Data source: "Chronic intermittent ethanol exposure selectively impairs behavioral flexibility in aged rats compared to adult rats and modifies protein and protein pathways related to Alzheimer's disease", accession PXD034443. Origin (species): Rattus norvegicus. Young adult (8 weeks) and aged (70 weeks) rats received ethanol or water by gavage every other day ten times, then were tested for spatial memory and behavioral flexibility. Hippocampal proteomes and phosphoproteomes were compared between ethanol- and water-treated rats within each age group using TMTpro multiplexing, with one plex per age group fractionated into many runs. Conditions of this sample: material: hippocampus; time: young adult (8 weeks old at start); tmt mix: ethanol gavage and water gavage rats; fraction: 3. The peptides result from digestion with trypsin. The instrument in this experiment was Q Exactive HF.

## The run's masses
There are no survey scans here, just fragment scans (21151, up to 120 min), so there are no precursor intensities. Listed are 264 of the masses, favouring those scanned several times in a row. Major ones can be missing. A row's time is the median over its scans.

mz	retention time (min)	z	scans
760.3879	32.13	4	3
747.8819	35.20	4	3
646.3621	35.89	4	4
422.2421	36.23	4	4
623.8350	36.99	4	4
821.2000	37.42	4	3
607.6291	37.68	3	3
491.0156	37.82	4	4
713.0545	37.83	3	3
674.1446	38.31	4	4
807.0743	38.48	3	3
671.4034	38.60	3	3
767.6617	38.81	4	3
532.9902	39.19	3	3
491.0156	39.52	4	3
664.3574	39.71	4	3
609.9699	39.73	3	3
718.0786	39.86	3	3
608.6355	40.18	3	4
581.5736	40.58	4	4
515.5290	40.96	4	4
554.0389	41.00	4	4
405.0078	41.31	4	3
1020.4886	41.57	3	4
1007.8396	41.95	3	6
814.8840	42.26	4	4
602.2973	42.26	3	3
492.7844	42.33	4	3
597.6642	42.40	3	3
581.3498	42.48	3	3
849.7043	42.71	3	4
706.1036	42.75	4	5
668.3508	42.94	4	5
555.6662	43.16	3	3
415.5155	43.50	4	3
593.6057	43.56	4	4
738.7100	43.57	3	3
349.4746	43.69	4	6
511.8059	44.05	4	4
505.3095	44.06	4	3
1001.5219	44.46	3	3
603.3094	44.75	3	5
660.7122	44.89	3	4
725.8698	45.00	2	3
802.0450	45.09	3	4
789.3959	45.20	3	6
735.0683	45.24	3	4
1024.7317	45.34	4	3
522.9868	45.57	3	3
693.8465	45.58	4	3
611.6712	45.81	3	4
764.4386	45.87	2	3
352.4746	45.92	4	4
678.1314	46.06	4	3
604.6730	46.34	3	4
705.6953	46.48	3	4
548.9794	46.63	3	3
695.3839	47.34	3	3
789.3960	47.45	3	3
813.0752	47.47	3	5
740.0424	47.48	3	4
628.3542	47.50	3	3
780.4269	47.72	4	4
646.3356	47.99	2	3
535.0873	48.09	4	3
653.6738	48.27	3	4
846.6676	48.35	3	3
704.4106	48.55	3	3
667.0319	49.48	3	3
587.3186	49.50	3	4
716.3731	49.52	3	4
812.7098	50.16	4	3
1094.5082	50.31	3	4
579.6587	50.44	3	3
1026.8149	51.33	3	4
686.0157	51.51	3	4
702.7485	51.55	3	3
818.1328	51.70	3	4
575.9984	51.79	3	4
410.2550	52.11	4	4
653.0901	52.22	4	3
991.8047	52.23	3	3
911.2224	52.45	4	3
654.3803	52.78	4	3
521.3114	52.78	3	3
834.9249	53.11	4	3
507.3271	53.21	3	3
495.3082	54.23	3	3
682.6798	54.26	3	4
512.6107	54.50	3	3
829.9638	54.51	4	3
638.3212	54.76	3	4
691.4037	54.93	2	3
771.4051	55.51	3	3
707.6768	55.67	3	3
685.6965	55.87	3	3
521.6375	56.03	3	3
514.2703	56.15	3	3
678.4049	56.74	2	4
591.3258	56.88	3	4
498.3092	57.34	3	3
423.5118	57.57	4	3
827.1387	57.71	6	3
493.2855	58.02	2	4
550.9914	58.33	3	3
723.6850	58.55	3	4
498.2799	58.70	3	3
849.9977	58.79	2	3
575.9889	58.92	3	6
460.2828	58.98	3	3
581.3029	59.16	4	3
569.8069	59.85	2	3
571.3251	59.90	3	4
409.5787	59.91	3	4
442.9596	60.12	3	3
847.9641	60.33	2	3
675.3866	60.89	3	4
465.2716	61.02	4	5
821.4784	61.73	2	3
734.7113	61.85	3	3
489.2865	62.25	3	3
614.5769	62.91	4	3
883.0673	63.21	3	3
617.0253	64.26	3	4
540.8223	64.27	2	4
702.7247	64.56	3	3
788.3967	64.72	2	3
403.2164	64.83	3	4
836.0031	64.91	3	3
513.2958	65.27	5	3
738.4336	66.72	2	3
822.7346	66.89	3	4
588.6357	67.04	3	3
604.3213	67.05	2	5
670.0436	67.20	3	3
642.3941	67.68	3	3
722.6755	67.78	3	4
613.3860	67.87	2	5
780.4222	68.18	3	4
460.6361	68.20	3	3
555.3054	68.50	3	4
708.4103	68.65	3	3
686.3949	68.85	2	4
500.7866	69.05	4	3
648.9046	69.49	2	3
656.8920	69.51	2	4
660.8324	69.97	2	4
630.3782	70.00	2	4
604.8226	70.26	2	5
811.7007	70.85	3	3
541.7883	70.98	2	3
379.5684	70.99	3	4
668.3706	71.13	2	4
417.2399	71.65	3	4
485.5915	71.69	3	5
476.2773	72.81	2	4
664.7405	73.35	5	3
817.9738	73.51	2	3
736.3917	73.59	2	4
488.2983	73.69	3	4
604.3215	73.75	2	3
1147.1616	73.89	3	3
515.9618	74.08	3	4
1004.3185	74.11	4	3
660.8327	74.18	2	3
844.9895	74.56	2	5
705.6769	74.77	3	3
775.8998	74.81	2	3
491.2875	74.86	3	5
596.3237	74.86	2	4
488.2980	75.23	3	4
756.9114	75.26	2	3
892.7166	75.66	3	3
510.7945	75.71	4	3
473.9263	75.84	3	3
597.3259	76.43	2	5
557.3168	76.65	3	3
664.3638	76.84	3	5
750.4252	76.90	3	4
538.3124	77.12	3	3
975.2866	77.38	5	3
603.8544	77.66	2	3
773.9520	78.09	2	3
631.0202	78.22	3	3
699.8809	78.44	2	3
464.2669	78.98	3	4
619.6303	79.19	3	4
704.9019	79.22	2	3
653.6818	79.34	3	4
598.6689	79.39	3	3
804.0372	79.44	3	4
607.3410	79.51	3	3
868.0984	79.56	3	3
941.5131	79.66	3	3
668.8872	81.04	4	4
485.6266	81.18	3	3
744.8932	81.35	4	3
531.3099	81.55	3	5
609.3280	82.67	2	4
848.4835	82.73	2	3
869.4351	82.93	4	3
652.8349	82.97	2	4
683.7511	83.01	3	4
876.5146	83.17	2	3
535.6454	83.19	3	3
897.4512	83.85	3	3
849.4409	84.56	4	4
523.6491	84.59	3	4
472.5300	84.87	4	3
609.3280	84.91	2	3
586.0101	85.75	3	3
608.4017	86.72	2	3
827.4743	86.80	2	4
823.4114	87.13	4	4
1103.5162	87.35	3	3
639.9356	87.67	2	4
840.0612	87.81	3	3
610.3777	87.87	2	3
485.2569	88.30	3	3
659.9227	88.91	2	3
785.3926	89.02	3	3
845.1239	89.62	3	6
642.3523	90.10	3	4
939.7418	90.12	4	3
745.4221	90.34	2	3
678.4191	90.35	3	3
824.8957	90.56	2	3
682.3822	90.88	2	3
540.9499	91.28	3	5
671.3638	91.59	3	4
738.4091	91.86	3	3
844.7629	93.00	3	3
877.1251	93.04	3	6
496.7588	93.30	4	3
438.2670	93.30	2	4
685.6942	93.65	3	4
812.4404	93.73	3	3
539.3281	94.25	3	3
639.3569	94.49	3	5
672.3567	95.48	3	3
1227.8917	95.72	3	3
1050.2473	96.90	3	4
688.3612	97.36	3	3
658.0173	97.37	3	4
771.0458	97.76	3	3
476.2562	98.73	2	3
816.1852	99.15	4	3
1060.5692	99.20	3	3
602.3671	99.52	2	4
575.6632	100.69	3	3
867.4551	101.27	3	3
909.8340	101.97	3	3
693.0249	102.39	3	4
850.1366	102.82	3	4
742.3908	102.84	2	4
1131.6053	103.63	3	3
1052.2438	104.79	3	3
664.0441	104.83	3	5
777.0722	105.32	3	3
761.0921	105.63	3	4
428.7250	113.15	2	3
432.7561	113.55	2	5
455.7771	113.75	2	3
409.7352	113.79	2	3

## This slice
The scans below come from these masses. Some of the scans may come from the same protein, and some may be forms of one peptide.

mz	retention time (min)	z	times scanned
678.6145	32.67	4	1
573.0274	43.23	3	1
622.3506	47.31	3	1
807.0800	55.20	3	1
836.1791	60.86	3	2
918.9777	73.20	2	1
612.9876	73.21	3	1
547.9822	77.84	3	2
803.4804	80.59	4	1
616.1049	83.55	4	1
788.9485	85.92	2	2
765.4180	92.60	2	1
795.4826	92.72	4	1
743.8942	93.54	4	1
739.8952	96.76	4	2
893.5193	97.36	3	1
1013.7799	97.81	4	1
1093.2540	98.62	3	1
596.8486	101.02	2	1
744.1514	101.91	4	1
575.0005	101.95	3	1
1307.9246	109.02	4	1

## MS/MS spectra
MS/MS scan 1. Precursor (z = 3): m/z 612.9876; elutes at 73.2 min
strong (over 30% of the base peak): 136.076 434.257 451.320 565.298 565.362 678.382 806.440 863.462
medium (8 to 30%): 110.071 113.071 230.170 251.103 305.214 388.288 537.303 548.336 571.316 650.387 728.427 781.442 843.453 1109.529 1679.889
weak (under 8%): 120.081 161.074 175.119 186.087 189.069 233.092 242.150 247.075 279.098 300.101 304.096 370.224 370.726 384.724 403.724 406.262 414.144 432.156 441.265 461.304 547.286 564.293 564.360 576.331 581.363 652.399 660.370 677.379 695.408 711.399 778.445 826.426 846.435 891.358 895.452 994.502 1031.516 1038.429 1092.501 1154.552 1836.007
Identified fragments:
ion	m/z
y_1	451.320
y_2	565.362
y_3	728.427
y_4	843.453
y_6	1031.516
b_1	434.257
b_2	565.298
b_3	678.382
b_4	806.440
b_5	863.462
b_6	994.502
b_7	1109.529
y_2-NH3	548.336
y_3-NH3	711.399
y_4-NH3	826.426
b_2-H2O	547.286
b_3-H2O	660.370
b_5-NH3	846.435
b_7-NH3	1092.501
a_1	406.262
a_2	537.303
a_3	650.387
a_4	778.445
int(GM-CO)	161.074
int(QG)	186.087
int(GM)	189.069
int(LQ)	242.150
int(MD)	247.075
int(DY-CO)	251.103
int(DY)	279.098
int(GMD)	304.096
int(QGMD)	432.156
imm. Y	136.076
whole tag	305.214
Top candidate: [TMTpro]-EMLQGMDYNK[TMTpro]
Reliability: 99%

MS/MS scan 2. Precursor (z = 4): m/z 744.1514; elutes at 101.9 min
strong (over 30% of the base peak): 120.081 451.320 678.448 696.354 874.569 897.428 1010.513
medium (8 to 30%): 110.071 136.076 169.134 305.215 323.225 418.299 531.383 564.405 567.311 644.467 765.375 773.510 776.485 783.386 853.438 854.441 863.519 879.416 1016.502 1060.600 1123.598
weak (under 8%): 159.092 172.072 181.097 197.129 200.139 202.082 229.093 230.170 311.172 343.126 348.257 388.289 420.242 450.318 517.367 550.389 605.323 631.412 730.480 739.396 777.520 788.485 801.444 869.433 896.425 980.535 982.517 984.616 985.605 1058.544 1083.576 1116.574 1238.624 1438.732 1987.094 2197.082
Identified fragments:
ion	m/z
y_1	451.320
y_2	564.405
y_3	678.448
y_4	777.520
y_5	874.569
b_1	420.242
b_2	567.311
b_3	696.354
b_4	783.386
b_5	897.428
b_6	1010.513
b_7	1123.598
b_8	1238.624
b_18	2197.082
y_6-NH3	985.605
b_4-H2O	765.375
b_5-H2O	879.416
a_5	869.433
a_6	982.517
int(PV-CO)	169.134
int(NG)	172.072
int(PV)	197.129
int(SN)	202.082
int(NGG)	229.093
int(PVN)	311.172
imm. F	120.081
whole tag	305.215
Top candidate: [TMTpro]-DFESNIIDSSALNGGFQPVNIK[TMTpro]
Reliability: 99%

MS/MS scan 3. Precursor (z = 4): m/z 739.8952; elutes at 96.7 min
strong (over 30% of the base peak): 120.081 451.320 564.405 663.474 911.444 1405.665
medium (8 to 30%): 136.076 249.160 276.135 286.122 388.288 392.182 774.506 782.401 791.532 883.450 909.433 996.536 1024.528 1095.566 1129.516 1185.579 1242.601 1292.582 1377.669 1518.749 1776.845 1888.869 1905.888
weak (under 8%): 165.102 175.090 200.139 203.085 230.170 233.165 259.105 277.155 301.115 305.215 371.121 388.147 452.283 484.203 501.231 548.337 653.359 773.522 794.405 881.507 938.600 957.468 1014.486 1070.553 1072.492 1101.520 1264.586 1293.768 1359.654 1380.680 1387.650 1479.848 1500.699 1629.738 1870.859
Identified fragments:
ion	m/z
y_1	451.320
y_2	564.405
y_3	663.474
y_4	791.532
y_5	938.600
b_2	277.155
b_3	392.182
b_6	1070.553
b_7	1185.579
b_8	1242.601
b_9	1405.665
b_10	1518.749
b_13	1776.845
b_14	1905.888
y_4-H2O	773.522
y_4-NH3	774.506
b_9-H2O	1387.650
b_14-NH3	1888.869
a_2	249.160
a_9	1377.669
int(SNG)	259.105
int(FQ)	276.135
int(NGE)	301.115
int(SNGE)	388.147
int(DK[TMTpro])	548.337
int(DMDK[TMTpro])	794.405
imm. F	120.081
imm. Y	136.076
whole tag	305.215
Top candidate: IYDMDK[TMTpro]DGYISNGELFQVLK[TMTpro]
Reliability: 99%

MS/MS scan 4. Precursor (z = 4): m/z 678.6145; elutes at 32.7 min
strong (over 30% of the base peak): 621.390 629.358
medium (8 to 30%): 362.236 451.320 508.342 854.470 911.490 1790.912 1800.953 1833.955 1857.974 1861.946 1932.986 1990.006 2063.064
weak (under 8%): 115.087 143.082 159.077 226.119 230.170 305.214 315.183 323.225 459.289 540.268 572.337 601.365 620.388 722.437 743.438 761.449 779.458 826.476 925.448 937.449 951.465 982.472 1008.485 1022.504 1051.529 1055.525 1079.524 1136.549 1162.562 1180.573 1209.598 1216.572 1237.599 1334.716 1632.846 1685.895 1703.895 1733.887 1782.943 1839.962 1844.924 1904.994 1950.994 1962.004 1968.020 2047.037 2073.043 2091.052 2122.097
Identified fragments:
ion	m/z
y_1	451.320
y_2	508.342
y_3	621.390
y_4	722.437
y_5	779.458
y_15	1703.895
y_16	1800.953
y_17	1857.974
b_1	362.236
b_2	459.289
b_3	572.337
b_4	629.358
b_6	854.470
b_7	911.490
b_11	1334.716
b_14	1632.846
b_15	1733.887
b_16	1790.912
b_17	1861.946
b_18	1932.986
b_19	1990.006
b_20	2091.052
y_5-H2O	761.449
y_15-H2O	1685.895
y_16-H2O	1782.943
y_17-H2O	1839.962
y_18-H2O	1968.020
y_20-H2O	2122.097
b_17-NH3	1844.924
b_20-H2O	2073.043
a_4	601.365
a_6	826.476
a_17	1833.955
a_18	1904.994
a_19	1962.004
a_20	2063.064
int(AA-CO)	115.087
int(AA)	143.082
int(TG)	159.077
int(PQ)	226.119
whole tag	305.214
Top candidate: [TMTpro]-GPP[Oxidation]GPQGPP[Oxidation]GRP[Oxidation]GQTGAAGTP[Oxidation]GK[TMTpro]
Reliability: 75%
Runners-up: none of these (25%)

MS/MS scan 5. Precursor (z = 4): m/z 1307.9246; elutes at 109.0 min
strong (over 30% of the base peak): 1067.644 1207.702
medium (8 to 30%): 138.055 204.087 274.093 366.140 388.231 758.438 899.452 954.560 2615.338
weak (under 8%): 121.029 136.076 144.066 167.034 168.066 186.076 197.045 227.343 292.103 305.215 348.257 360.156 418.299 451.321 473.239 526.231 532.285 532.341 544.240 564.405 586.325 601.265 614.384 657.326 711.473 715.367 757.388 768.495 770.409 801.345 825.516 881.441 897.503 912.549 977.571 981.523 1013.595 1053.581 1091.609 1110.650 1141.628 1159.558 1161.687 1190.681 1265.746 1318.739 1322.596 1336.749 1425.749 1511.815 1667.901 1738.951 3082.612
Identified fragments: no ion series assigned
Top candidate: none found

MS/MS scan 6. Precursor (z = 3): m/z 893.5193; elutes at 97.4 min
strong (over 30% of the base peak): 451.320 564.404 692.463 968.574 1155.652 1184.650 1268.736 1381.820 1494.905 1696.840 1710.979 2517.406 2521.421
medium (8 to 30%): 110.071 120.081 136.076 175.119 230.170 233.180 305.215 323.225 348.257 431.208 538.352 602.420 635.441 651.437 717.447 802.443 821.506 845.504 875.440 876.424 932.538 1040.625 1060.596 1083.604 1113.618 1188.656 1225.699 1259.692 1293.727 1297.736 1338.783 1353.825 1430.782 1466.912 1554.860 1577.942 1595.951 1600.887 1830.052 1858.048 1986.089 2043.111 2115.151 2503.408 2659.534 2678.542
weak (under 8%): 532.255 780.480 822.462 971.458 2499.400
Identified fragments:
ion	m/z
y_1	451.320
y_2	564.404
y_3	635.441
y_4	692.463
y_5	821.506
y_6	968.574
y_7	1083.604
y_8	1184.650
y_9	1297.736
b_4	1040.625
b_5	1155.652
b_6	1268.736
b_7	1381.820
b_8	1494.905
b_9	1595.951
b_10	1710.979
b_11	1858.048
b_14	2115.151
b_9-H2O	1577.942
a_7	1353.825
a_8	1466.912
a_11	1830.052
prec	2678.542
imm. F	120.081
whole tag	305.215
Top candidate: [TMTpro]-TSK[TMTpro]DDLLLTDFEGALK[TMTpro]
Reliability: 99%

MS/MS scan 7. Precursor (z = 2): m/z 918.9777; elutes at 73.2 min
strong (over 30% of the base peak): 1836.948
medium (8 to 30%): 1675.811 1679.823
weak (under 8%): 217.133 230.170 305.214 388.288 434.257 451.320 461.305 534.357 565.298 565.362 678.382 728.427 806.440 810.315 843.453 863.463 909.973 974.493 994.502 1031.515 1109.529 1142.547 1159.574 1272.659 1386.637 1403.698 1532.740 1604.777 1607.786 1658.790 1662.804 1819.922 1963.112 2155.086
Same neutral mass as scan 1, at another charge and at about the same time. Recurring here: that scan's b_5, b_6, b_7, y_1, y_2, y_3, y_4 and y_6.
Identified fragments:
ion	m/z
y_1	451.320
y_2	565.362
y_3	728.427
y_4	843.453
y_5	974.493
y_6	1031.515
y_7	1159.574
y_8	1272.659
y_9	1403.698
b_1	434.257
b_2	565.298
b_3	678.382
b_4	806.440
b_5	863.463
b_6	994.502
b_7	1109.529
b_9	1386.637
y_7-NH3	1142.547
prec-H2O^2+	909.973
prec	1836.948
whole tag	305.214
Top candidate: [TMTpro]-EMLQGMDYNK[TMTpro]
Reliability: 99%

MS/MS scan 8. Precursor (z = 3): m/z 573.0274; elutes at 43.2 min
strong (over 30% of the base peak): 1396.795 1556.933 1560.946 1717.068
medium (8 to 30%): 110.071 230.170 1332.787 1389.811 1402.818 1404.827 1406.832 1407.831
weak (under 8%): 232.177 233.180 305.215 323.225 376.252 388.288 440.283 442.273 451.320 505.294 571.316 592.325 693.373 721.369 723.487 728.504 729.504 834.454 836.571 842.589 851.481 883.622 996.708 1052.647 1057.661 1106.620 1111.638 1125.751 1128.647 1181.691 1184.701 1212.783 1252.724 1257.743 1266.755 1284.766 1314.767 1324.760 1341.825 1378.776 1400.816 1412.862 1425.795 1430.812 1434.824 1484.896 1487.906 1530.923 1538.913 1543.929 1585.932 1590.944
Identified fragments:
ion	m/z
y_1	451.320
y_2	883.622
y_3	996.708
y_4	1125.751
y_5	1212.783
y_6	1341.825
b_1	376.252
b_2	505.294
b_3	592.325
b_4	721.369
b_5	834.454
b_6	1266.755
a_4	693.373
prec	1717.068
whole tag	305.215
Top candidate: [TMTpro]-AESEIK[TMTpro]K[TMTpro]
Reliability: 90%

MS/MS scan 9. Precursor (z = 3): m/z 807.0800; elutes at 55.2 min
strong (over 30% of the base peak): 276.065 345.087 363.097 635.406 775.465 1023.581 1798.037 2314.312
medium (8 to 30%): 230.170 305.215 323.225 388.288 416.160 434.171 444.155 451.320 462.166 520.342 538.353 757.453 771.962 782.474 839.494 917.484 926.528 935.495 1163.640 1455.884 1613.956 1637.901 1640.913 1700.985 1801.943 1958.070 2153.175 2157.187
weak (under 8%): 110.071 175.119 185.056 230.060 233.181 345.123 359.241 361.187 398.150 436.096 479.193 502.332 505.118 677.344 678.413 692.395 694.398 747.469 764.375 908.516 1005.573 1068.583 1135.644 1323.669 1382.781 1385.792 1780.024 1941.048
Identified fragments:
ion	m/z
y_1	451.320
y_2	538.353
y_3	635.406
y_4	782.474
y_5	839.494
y_6	926.528
y_7	1023.581
y_8	1455.884
y_9^2+	771.962
y_10	1613.956
y_11	1700.985
y_12	1798.037
y_13	1958.070
b_2	276.065
b_3	363.097
b_4	462.166
y_2-H2O	520.342
y_6-H2O	908.516
y_7-H2O	1005.573
y_12-H2O	1780.024
y_13-NH3	1941.048
b_3-H2O	345.087
b_4-H2O	444.155
a_4	434.171
int(C[Carbamidomethyl]PS)	345.123
int(C[Carbamidomethyl]PSA)	416.160
int(SASK[TMTpro])	678.413
int(PSASK[TMTpro])	775.465
whole tag	305.215
Top candidate: C[Carbamidomethyl]DSVC[Carbamidomethyl]PSASK[TMTpro]PSGFPSK[TMTpro]
Reliability: 99%

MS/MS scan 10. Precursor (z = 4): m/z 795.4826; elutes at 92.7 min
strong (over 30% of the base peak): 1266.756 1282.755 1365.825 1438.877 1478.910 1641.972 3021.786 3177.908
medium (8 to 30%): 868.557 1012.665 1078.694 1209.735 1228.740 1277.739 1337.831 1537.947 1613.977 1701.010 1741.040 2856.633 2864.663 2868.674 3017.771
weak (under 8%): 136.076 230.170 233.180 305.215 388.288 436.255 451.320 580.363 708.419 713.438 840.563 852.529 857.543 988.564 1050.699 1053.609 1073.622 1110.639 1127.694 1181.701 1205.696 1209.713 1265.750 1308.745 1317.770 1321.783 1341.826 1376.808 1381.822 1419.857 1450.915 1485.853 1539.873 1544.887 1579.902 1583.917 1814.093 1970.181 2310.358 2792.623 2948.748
Identified fragments:
ion	m/z
y_1	451.320
y_2	580.363
y_3	1012.665
y_4	1127.694
y_5	1228.740
y_6	1341.826
y_7	1438.877
y_8	1537.947
y_9	1701.010
y_10	1814.093
y_12	1970.181
b_1	436.255
b_2	868.557
b_4	1078.694
b_5	1209.735
b_6	1266.756
b_7	1365.825
b_8	1478.910
b_9	1641.972
b_10	1741.040
a_2	840.563
a_4	1050.699
a_7	1337.831
a_8	1450.915
a_9	1613.977
int(PLTDK[TMTpro]E)	988.564
imm. Y	136.076
whole tag	305.215
Top candidate: [TMTpro]-MK[TMTpro]PLMGVIYVPLTDK[TMTpro]EK[TMTpro]
Reliability: 99%

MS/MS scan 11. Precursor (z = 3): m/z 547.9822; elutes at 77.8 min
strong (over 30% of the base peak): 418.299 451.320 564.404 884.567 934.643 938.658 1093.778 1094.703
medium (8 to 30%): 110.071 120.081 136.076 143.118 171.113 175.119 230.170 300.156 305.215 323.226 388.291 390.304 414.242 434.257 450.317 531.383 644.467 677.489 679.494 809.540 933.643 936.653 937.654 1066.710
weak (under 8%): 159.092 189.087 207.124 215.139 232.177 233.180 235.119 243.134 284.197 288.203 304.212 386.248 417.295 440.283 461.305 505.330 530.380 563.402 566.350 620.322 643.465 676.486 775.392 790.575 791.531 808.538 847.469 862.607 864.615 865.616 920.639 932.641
Identified fragments: no ion series assigned
Top candidate: no reliable match

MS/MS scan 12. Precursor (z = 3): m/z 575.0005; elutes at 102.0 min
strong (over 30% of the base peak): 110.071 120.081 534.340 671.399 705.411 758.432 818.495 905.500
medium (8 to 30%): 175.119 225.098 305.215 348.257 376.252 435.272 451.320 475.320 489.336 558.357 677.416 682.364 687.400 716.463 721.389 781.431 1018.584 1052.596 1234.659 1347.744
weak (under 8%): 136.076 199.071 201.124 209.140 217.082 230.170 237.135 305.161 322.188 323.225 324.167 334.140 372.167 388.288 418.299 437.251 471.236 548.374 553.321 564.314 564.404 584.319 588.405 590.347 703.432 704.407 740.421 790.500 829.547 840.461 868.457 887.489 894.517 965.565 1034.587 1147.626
Identified fragments:
ion	m/z
y_1	175.119
y_2	322.188
y_3	435.272
y_4	534.340
y_5	671.399
y_6	758.432
y_7	905.500
y_8	1018.584
y_9	1147.626
y_10	1234.659
y_11	1347.744
b_1	376.252
b_2	489.336
b_4	705.411
b_5	818.495
b_6	965.565
b_7	1052.596
y_2-NH3	305.161
y_6-H2O	740.421
y_7-H2O	887.489
b_3-H2O	558.357
b_4-H2O	687.400
b_7-H2O	1034.587
a_1	348.257
a_3	548.374
a_4	677.416
a_5	790.500
int(SE-H2O)	199.071
int(LS)	201.124
int(HV-CO)	209.140
int(SE)	217.082
int(SH)	225.098
int(HV)	237.135
int(SHV)	324.167
int(FSH)	372.167
int(SHVL)	437.251
int(FSHV)	471.236
imm. H	110.071
imm. F	120.081
whole tag	305.215
Top candidate: [TMTpro]-ALSEIFSHVLFR
Reliability: 99%
Probably co-isolated: [TMTpro]-AVLQLLVEGALHR, 3+, precursor 575.02. Ions: b_2 475.320, y_5 553.321, b_3 588.405, y_6 682.364, b_4 716.463, y_7 781.431, b_5 829.547, y_8 894.517

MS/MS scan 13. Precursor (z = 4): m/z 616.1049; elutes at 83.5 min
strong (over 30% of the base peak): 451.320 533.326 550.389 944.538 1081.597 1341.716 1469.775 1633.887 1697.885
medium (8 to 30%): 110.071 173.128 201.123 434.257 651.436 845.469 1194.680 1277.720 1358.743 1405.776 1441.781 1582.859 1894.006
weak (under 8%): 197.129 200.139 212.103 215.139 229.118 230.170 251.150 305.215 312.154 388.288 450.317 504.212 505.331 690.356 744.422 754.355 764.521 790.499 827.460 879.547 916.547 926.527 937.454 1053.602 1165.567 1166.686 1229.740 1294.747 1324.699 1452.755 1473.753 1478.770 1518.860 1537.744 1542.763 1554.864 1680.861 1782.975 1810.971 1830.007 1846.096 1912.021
Identified fragments:
ion	m/z
y_1	451.320
y_2	550.389
y_3	651.436
y_4	764.521
y_5	879.547
b_1	434.257
b_2	533.326
b_4	744.422
b_5	845.469
b_6	944.538
b_7	1081.597
b_8	1194.680
b_9	1341.716
b_10	1469.775
b_11	1582.859
b_12	1697.885
b_13	1810.971
b_14	1912.021
b_5-H2O	827.460
b_6-H2O	926.527
b_9-CH4SO	1277.720
b_9-NH3	1324.699
b_10-CH4SO	1405.776
b_10-NH3	1452.755
b_11-CH4SO	1518.860
b_12-CH4SO	1633.887
b_12-NH3	1680.861
b_14-H2O	1894.006
a_2	505.331
a_6	916.547
a_7	1053.602
a_8	1166.686
a_10	1441.781
a_11	1554.864
a_13	1782.975
int(TV-CO)	173.128
int(VP)	197.129
int(TV)	201.123
int(PN)	212.103
int(IT)	215.139
int(LD)	229.118
int(HL)	251.150
int(M[Oxidation]QLD)	504.212
imm. H	110.071
whole tag	305.215
Top candidate: [TMTpro]-EVPNTVHLM[Oxidation]QLDITVK[TMTpro]
Reliability: 99%

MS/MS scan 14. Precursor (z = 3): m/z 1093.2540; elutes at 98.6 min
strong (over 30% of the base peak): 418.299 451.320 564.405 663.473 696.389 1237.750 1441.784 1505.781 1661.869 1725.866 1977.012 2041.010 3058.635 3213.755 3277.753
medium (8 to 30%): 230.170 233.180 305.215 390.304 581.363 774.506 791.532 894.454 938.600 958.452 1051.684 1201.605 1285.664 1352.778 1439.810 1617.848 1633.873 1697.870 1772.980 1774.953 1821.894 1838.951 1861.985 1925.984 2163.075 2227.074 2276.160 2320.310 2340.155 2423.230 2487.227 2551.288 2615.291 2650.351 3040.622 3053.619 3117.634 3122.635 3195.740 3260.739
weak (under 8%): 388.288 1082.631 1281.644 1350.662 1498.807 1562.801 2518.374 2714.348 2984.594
Relative to scan 3, this peptide measures about 321.19 Da heavier. The peaks in common include scan 3's y_1, y_2, y_3, y_4 and y_5. Moved by the same mass: scan 3's b_14 to 2227.074.
Identified fragments:
ion	m/z
y_1	451.320
y_2	564.405
y_3	663.473
y_4	791.532
y_5	938.600
y_6	1051.684
y_8	1237.750
y_9	1352.778
y_10	1439.810
y_13	1772.980
y_15	2320.310
b_1	418.299
b_2	581.363
b_3	696.389
b_5	958.452
b_7	1505.781
b_8	1562.801
b_9	1725.866
b_10	1838.951
b_11	1925.984
b_12	2041.010
b_14	2227.074
b_15	2340.155
b_16	2487.227
b_17	2615.291
b_18	2714.348
y_4-NH3	774.506
y_17-CH4SO	2518.374
b_5-CH4SO	894.454
b_7-CH4SO	1441.784
b_8-CH4SO	1498.807
b_9-CH4SO	1661.869
b_10-CH4SO	1774.953
b_11-CH4SO	1861.985
b_12-CH4SO	1977.012
b_14-CH4SO	2163.075
b_15-CH4SO	2276.160
b_16-CH4SO	2423.230
b_17-CH4SO	2551.288
b_18-CH4SO	2650.351
a_1	390.304
a_9	1697.870
prec	3277.753
whole tag	305.215
Top candidate: [TMTpro]-IYDM[Oxidation]DK[TMTpro]DGYISN[Deamidated]GELFQVLK[TMTpro]
Reliability: 99%

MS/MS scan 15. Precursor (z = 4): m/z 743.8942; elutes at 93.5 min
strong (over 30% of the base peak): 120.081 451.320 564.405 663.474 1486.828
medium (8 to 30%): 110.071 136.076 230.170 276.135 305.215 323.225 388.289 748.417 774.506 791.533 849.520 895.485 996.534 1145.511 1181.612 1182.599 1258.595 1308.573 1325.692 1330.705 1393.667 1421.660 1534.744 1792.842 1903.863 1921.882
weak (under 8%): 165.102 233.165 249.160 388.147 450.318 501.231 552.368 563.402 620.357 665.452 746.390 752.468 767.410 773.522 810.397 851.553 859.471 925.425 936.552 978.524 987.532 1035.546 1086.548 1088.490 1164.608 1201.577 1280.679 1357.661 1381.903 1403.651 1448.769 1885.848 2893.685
Against scan 3, the neutral mass is about 16.00 Da heavier. Shared peaks include that scan's y_1, y_2, y_3 and y_4. Shifted by that mass: that scan's b_6 to 1086.548, b_7 to 1201.577, b_8 to 1258.595, b_9 to 1421.660, b_10 to 1534.744.
Identified fragments:
ion	m/z
y_1	451.320
y_2	564.405
y_3	663.474
y_4	791.533
b_6	1086.548
b_7	1201.577
b_8	1258.595
b_9	1421.660
b_10	1534.744
b_13	1792.842
b_14	1921.882
y_4-H2O	773.522
y_4-NH3	774.506
b_9-CH4SO	1357.661
b_9-H2O	1403.651
b_14-H2O	1903.863
a_2	249.160
a_9	1393.667
int(FQ)	276.135
int(SNGE)	388.147
int(DM[Oxidation]DK[TMTpro])	810.397
imm. F	120.081
imm. Y	136.076
whole tag	305.215
Top candidate: IYDM[Oxidation]DK[TMTpro]DGYISNGELFQVLK[TMTpro]
Reliability: 99%

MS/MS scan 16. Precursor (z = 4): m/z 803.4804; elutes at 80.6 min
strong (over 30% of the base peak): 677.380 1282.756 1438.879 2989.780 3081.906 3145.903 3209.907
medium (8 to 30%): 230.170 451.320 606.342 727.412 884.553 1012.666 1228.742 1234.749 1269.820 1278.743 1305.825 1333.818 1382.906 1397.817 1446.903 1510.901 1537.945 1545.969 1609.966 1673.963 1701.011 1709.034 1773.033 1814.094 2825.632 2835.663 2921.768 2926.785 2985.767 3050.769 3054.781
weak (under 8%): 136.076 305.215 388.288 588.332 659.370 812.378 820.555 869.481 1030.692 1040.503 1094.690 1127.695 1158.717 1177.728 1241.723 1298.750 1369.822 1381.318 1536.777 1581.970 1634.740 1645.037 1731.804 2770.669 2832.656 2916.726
Against scan 10, this peptide measures about 31.99 Da heavier. Shared peaks include scan 10's y_1, y_3, y_4, y_5, y_7, y_8, y_9 and y_10. Moved by the same mass: that scan's b_5 to 1241.723, b_6 to 1298.750, b_7 to 1397.817, b_8 to 1510.901, b_9 to 1673.963.
Identified fragments:
ion	m/z
y_1	451.320
y_3	1012.666
y_4	1127.695
y_5	1228.742
y_7	1438.879
y_8	1537.945
y_9	1701.011
y_10	1814.094
b_2	884.553
b_4	1094.690
b_5	1241.723
b_6	1298.750
b_7	1397.817
b_8	1510.901
b_9	1673.963
b_10	1773.033
b_2-CH4SO	820.555
b_4-CH4SO	1030.692
b_5-CH4SO	1177.728
b_6-CH4SO	1234.749
b_7-CH4SO	1333.818
b_8-CH4SO	1446.903
b_9-CH4SO	1609.966
b_10-CH4SO	1709.034
a_7	1369.822
int(DK[TMTpro]E-H2O)	659.370
int(DK[TMTpro]E)	677.380
imm. Y	136.076
whole tag	305.215
Top candidate: [TMTpro]-M[Oxidation]K[TMTpro]PLM[Oxidation]GVIYVPLTDK[TMTpro]EK[TMTpro]
Reliability: 99%

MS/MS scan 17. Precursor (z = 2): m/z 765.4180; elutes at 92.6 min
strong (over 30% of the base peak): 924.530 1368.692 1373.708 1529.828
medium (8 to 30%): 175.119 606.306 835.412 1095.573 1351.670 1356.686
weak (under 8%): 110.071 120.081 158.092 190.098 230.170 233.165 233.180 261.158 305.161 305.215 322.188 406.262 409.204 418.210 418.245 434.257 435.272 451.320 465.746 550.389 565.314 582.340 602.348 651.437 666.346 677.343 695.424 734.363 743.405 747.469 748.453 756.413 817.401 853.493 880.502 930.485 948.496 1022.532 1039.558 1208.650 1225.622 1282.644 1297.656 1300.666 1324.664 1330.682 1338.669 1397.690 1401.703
Identified fragments:
ion	m/z
y_1	175.119
y_2	322.188
y_3	435.272
y_4	582.340
y_5	695.424
y_7	853.493
y_8	924.530
y_9	1039.558
b_1	434.257
b_3	606.306
b_4	677.343
b_5	734.363
b_6	835.412
b_7	948.496
b_8	1095.573
b_9	1208.650
y_1-NH3	158.092
y_2-NH3	305.161
y_3-NH3	418.245
y_4-NH3	565.314
y_9-NH3	1022.532
b_6-H2O	817.401
b_7-H2O	930.485
a_1	406.262
prec-H2O^2+	756.413
prec	1529.828
imm. F	120.081
whole tag	305.215
Top candidate: [TMTpro]-EGDAGTIFLFR
Reliability: 99%

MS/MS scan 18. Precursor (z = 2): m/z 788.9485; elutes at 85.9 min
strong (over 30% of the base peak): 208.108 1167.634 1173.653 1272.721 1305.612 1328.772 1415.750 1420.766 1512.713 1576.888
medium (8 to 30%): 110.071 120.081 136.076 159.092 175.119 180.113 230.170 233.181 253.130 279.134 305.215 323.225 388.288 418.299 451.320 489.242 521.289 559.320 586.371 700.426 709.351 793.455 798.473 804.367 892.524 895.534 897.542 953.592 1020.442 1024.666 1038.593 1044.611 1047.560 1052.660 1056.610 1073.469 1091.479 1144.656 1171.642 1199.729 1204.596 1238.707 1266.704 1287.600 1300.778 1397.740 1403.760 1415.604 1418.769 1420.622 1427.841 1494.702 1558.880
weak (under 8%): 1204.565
Identified fragments:
ion	m/z
y_6	1056.610
y_7	1171.642
b_2	521.289
b_3	953.592
b_4	1052.660
b_5	1199.729
b_6	1328.772
b_7	1427.841
y_6-H2O	1038.593
a_4	1024.666
a_6	1300.778
prec	1576.888
imm. F	120.081
whole tag	305.215
Top candidate: [TMTpro]-TDK[TMTpro]VFEVM
Reliability: 99%

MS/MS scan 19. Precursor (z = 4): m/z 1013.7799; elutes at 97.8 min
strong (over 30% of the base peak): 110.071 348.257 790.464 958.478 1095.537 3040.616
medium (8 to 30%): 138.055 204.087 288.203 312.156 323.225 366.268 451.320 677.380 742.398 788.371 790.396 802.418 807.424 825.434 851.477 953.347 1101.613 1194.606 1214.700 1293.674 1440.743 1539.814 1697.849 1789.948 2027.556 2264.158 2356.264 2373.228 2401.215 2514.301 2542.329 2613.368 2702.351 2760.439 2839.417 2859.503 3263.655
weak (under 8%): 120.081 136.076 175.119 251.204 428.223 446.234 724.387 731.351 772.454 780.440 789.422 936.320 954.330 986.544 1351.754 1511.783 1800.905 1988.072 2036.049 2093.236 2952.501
Identified fragments: no ion series assigned
Top candidate: none found

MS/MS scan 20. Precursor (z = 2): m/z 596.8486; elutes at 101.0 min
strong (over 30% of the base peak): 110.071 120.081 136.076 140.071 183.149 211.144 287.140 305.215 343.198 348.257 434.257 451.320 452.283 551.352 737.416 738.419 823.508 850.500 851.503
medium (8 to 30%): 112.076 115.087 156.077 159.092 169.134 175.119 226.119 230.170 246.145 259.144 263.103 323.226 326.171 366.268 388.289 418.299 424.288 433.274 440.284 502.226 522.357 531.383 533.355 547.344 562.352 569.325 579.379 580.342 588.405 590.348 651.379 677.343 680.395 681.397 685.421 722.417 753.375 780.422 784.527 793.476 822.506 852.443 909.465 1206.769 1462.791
Identified fragments:
ion	m/z
y_1	451.320
y_2	579.379
y_4	793.476
b_1	140.071
b_2	287.140
y_2-NH3	562.352
a_1	112.076
a_2	259.144
imm. F	120.081
whole tag	305.215
Top candidate: [Acetyl]-PFLDVQK[TMTpro]
Reliability: 99%

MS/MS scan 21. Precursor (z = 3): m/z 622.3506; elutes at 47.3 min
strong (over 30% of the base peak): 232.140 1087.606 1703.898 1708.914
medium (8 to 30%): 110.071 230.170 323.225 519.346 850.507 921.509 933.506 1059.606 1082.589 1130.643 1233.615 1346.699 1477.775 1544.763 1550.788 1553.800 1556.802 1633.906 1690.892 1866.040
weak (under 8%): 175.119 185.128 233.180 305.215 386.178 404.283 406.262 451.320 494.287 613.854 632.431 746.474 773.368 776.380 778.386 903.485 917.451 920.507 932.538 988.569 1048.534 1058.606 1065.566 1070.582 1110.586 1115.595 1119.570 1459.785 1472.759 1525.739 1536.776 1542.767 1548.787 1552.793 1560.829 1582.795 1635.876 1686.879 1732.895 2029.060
Identified fragments:
ion	m/z
y_1	175.119
y_2	232.140
y_4	386.178
y_6	933.506
y_7	1048.534
y_8	1119.570
y_9	1233.615
y_10	1346.699
y_11	1459.785
b_1	406.262
b_2	519.346
b_3	632.431
b_4	746.474
b_6	932.538
b_10	1633.906
whole tag	305.215
Top candidate: [TMTpro]-TIINADK[TMTpro]DGD[Dehydrated]GR
Reliability: 70%
Runners-up: [TMTpro]-TIINADK[TMTpro]D[Dehydrated]GDGR (20%)
Localization is not certain.

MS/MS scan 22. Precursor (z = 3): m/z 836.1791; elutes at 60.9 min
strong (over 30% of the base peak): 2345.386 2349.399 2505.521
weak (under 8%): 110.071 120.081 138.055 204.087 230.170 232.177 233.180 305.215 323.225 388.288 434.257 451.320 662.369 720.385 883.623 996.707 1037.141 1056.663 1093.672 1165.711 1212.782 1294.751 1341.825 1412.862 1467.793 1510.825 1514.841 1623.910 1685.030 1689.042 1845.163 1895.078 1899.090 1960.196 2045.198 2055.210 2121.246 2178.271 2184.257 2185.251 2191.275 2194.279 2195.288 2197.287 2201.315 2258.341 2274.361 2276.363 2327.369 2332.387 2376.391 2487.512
Compared with scan 8, the neutral mass is about 789.46 Da heavier. Recurring here: that scan's y_1, y_2, y_3, y_5 and y_6. Moved by the same mass: that scan's b_1 to 1165.711 (b_5 here), b_2 to 1294.751 (b_6 here), b_4 to 1510.825 (b_8 here), b_5 to 1623.910 (b_9 here).
Identified fragments:
ion	m/z
y_1	451.320
y_2	883.623
y_3	996.707
y_5	1212.782
y_6	1341.825
y_7	1412.862
y_8	1845.163
y_9	1960.196
y_10^2+	1037.141
b_1	434.257
b_3	662.369
b_5	1165.711
b_6	1294.751
b_8	1510.825
b_9	1623.910
whole tag	305.215
Top candidate: [TMTpro]-ELDK[TMTpro]AESEIK[TMTpro]K[TMTpro]
Reliability: 90%

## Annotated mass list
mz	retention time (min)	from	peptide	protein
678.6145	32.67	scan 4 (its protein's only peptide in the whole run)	[TMTpro]-GPP[Oxidation]GPQGPP[Oxidation]GRP[Oxidation]GQTGAAGTP[Oxidation]GK[TMTpro] (uncertain)	Emid1, if the peptide is right (rests on one peptide)
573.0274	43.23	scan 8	[TMTpro]-AESEIK[TMTpro]K[TMTpro]	Rabgap1
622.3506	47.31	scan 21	[TMTpro]-TIINADK[TMTpro]DGD[Dehydrated]GR (site uncertain)	Ppp3r1
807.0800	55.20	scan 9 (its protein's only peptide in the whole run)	C[Carbamidomethyl]DSVC[Carbamidomethyl]PSASK[TMTpro]PSGFPSK[TMTpro]	Spata2 (rests on one peptide)
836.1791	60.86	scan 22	[TMTpro]-ELDK[TMTpro]AESEIK[TMTpro]K[TMTpro]	Rabgap1
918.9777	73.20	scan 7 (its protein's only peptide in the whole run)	[TMTpro]-EMLQGMDYNK[TMTpro]	Dgkg (rests on one peptide)
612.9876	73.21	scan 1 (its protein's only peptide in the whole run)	[TMTpro]-EMLQGMDYNK[TMTpro]	Dgkg (rests on one peptide)
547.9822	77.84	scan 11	unlabelled	-
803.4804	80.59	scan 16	[TMTpro]-M[Oxidation]K[TMTpro]PLM[Oxidation]GVIYVPLTDK[TMTpro]EK[TMTpro]	Pcmt1
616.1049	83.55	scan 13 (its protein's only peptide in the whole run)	[TMTpro]-EVPNTVHLM[Oxidation]QLDITVK[TMTpro]	Ndufa6 (rests on one peptide)
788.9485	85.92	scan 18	[TMTpro]-TDK[TMTpro]VFEVM	Pcmt1
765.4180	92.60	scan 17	[TMTpro]-EGDAGTIFLFR	Rmnd1
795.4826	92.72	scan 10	[TMTpro]-MK[TMTpro]PLMGVIYVPLTDK[TMTpro]EK[TMTpro]	Pcmt1
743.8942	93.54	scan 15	IYDM[Oxidation]DK[TMTpro]DGYISNGELFQVLK[TMTpro]	Ppp3r1
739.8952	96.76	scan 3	IYDMDK[TMTpro]DGYISNGELFQVLK[TMTpro]	Ppp3r1
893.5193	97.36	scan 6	[TMTpro]-TSK[TMTpro]DDLLLTDFEGALK[TMTpro]	Rabgap1
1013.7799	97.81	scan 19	unlabelled	-
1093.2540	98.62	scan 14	[TMTpro]-IYDM[Oxidation]DK[TMTpro]DGYISN[Deamidated]GELFQVLK[TMTpro]	Ppp3r1
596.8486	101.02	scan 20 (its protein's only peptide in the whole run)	[Acetyl]-PFLDVQK[TMTpro]	NADH dehydrogenase [ubiquinone] iron-sulfur protein 5 (A6IS32) (rests on one peptide)
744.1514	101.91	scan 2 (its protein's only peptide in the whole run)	[TMTpro]-DFESNIIDSSALNGGFQPVNIK[TMTpro]	Unc5c (rests on one peptide)
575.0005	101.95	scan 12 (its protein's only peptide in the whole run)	[TMTpro]-ALSEIFSHVLFR	Pik3r1 (rests on one peptide)
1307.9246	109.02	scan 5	unlabelled	-

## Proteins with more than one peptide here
- Scans 3, 14, 15 and 21: 2 peptides of Calcineurin subunit B type 1 (Ppp3r1, P63100). These scans cover residues 98-117 and 136-147 of its 170 residues.
- Scans 6, 8 and 22: 3 peptides of RAB GTPase activating protein 1 (Rabgap1, D3ZX42). These scans cover residues 762-777 and 915-925 of its 1065 residues.
- Scans 10, 16 and 18: 2 peptides of Protein-L-isoaspartate(D-aspartate) O-methyltransferase (Pcmt1, P22062). These scans cover residues 25-32 and 205-221 of its 227 residues.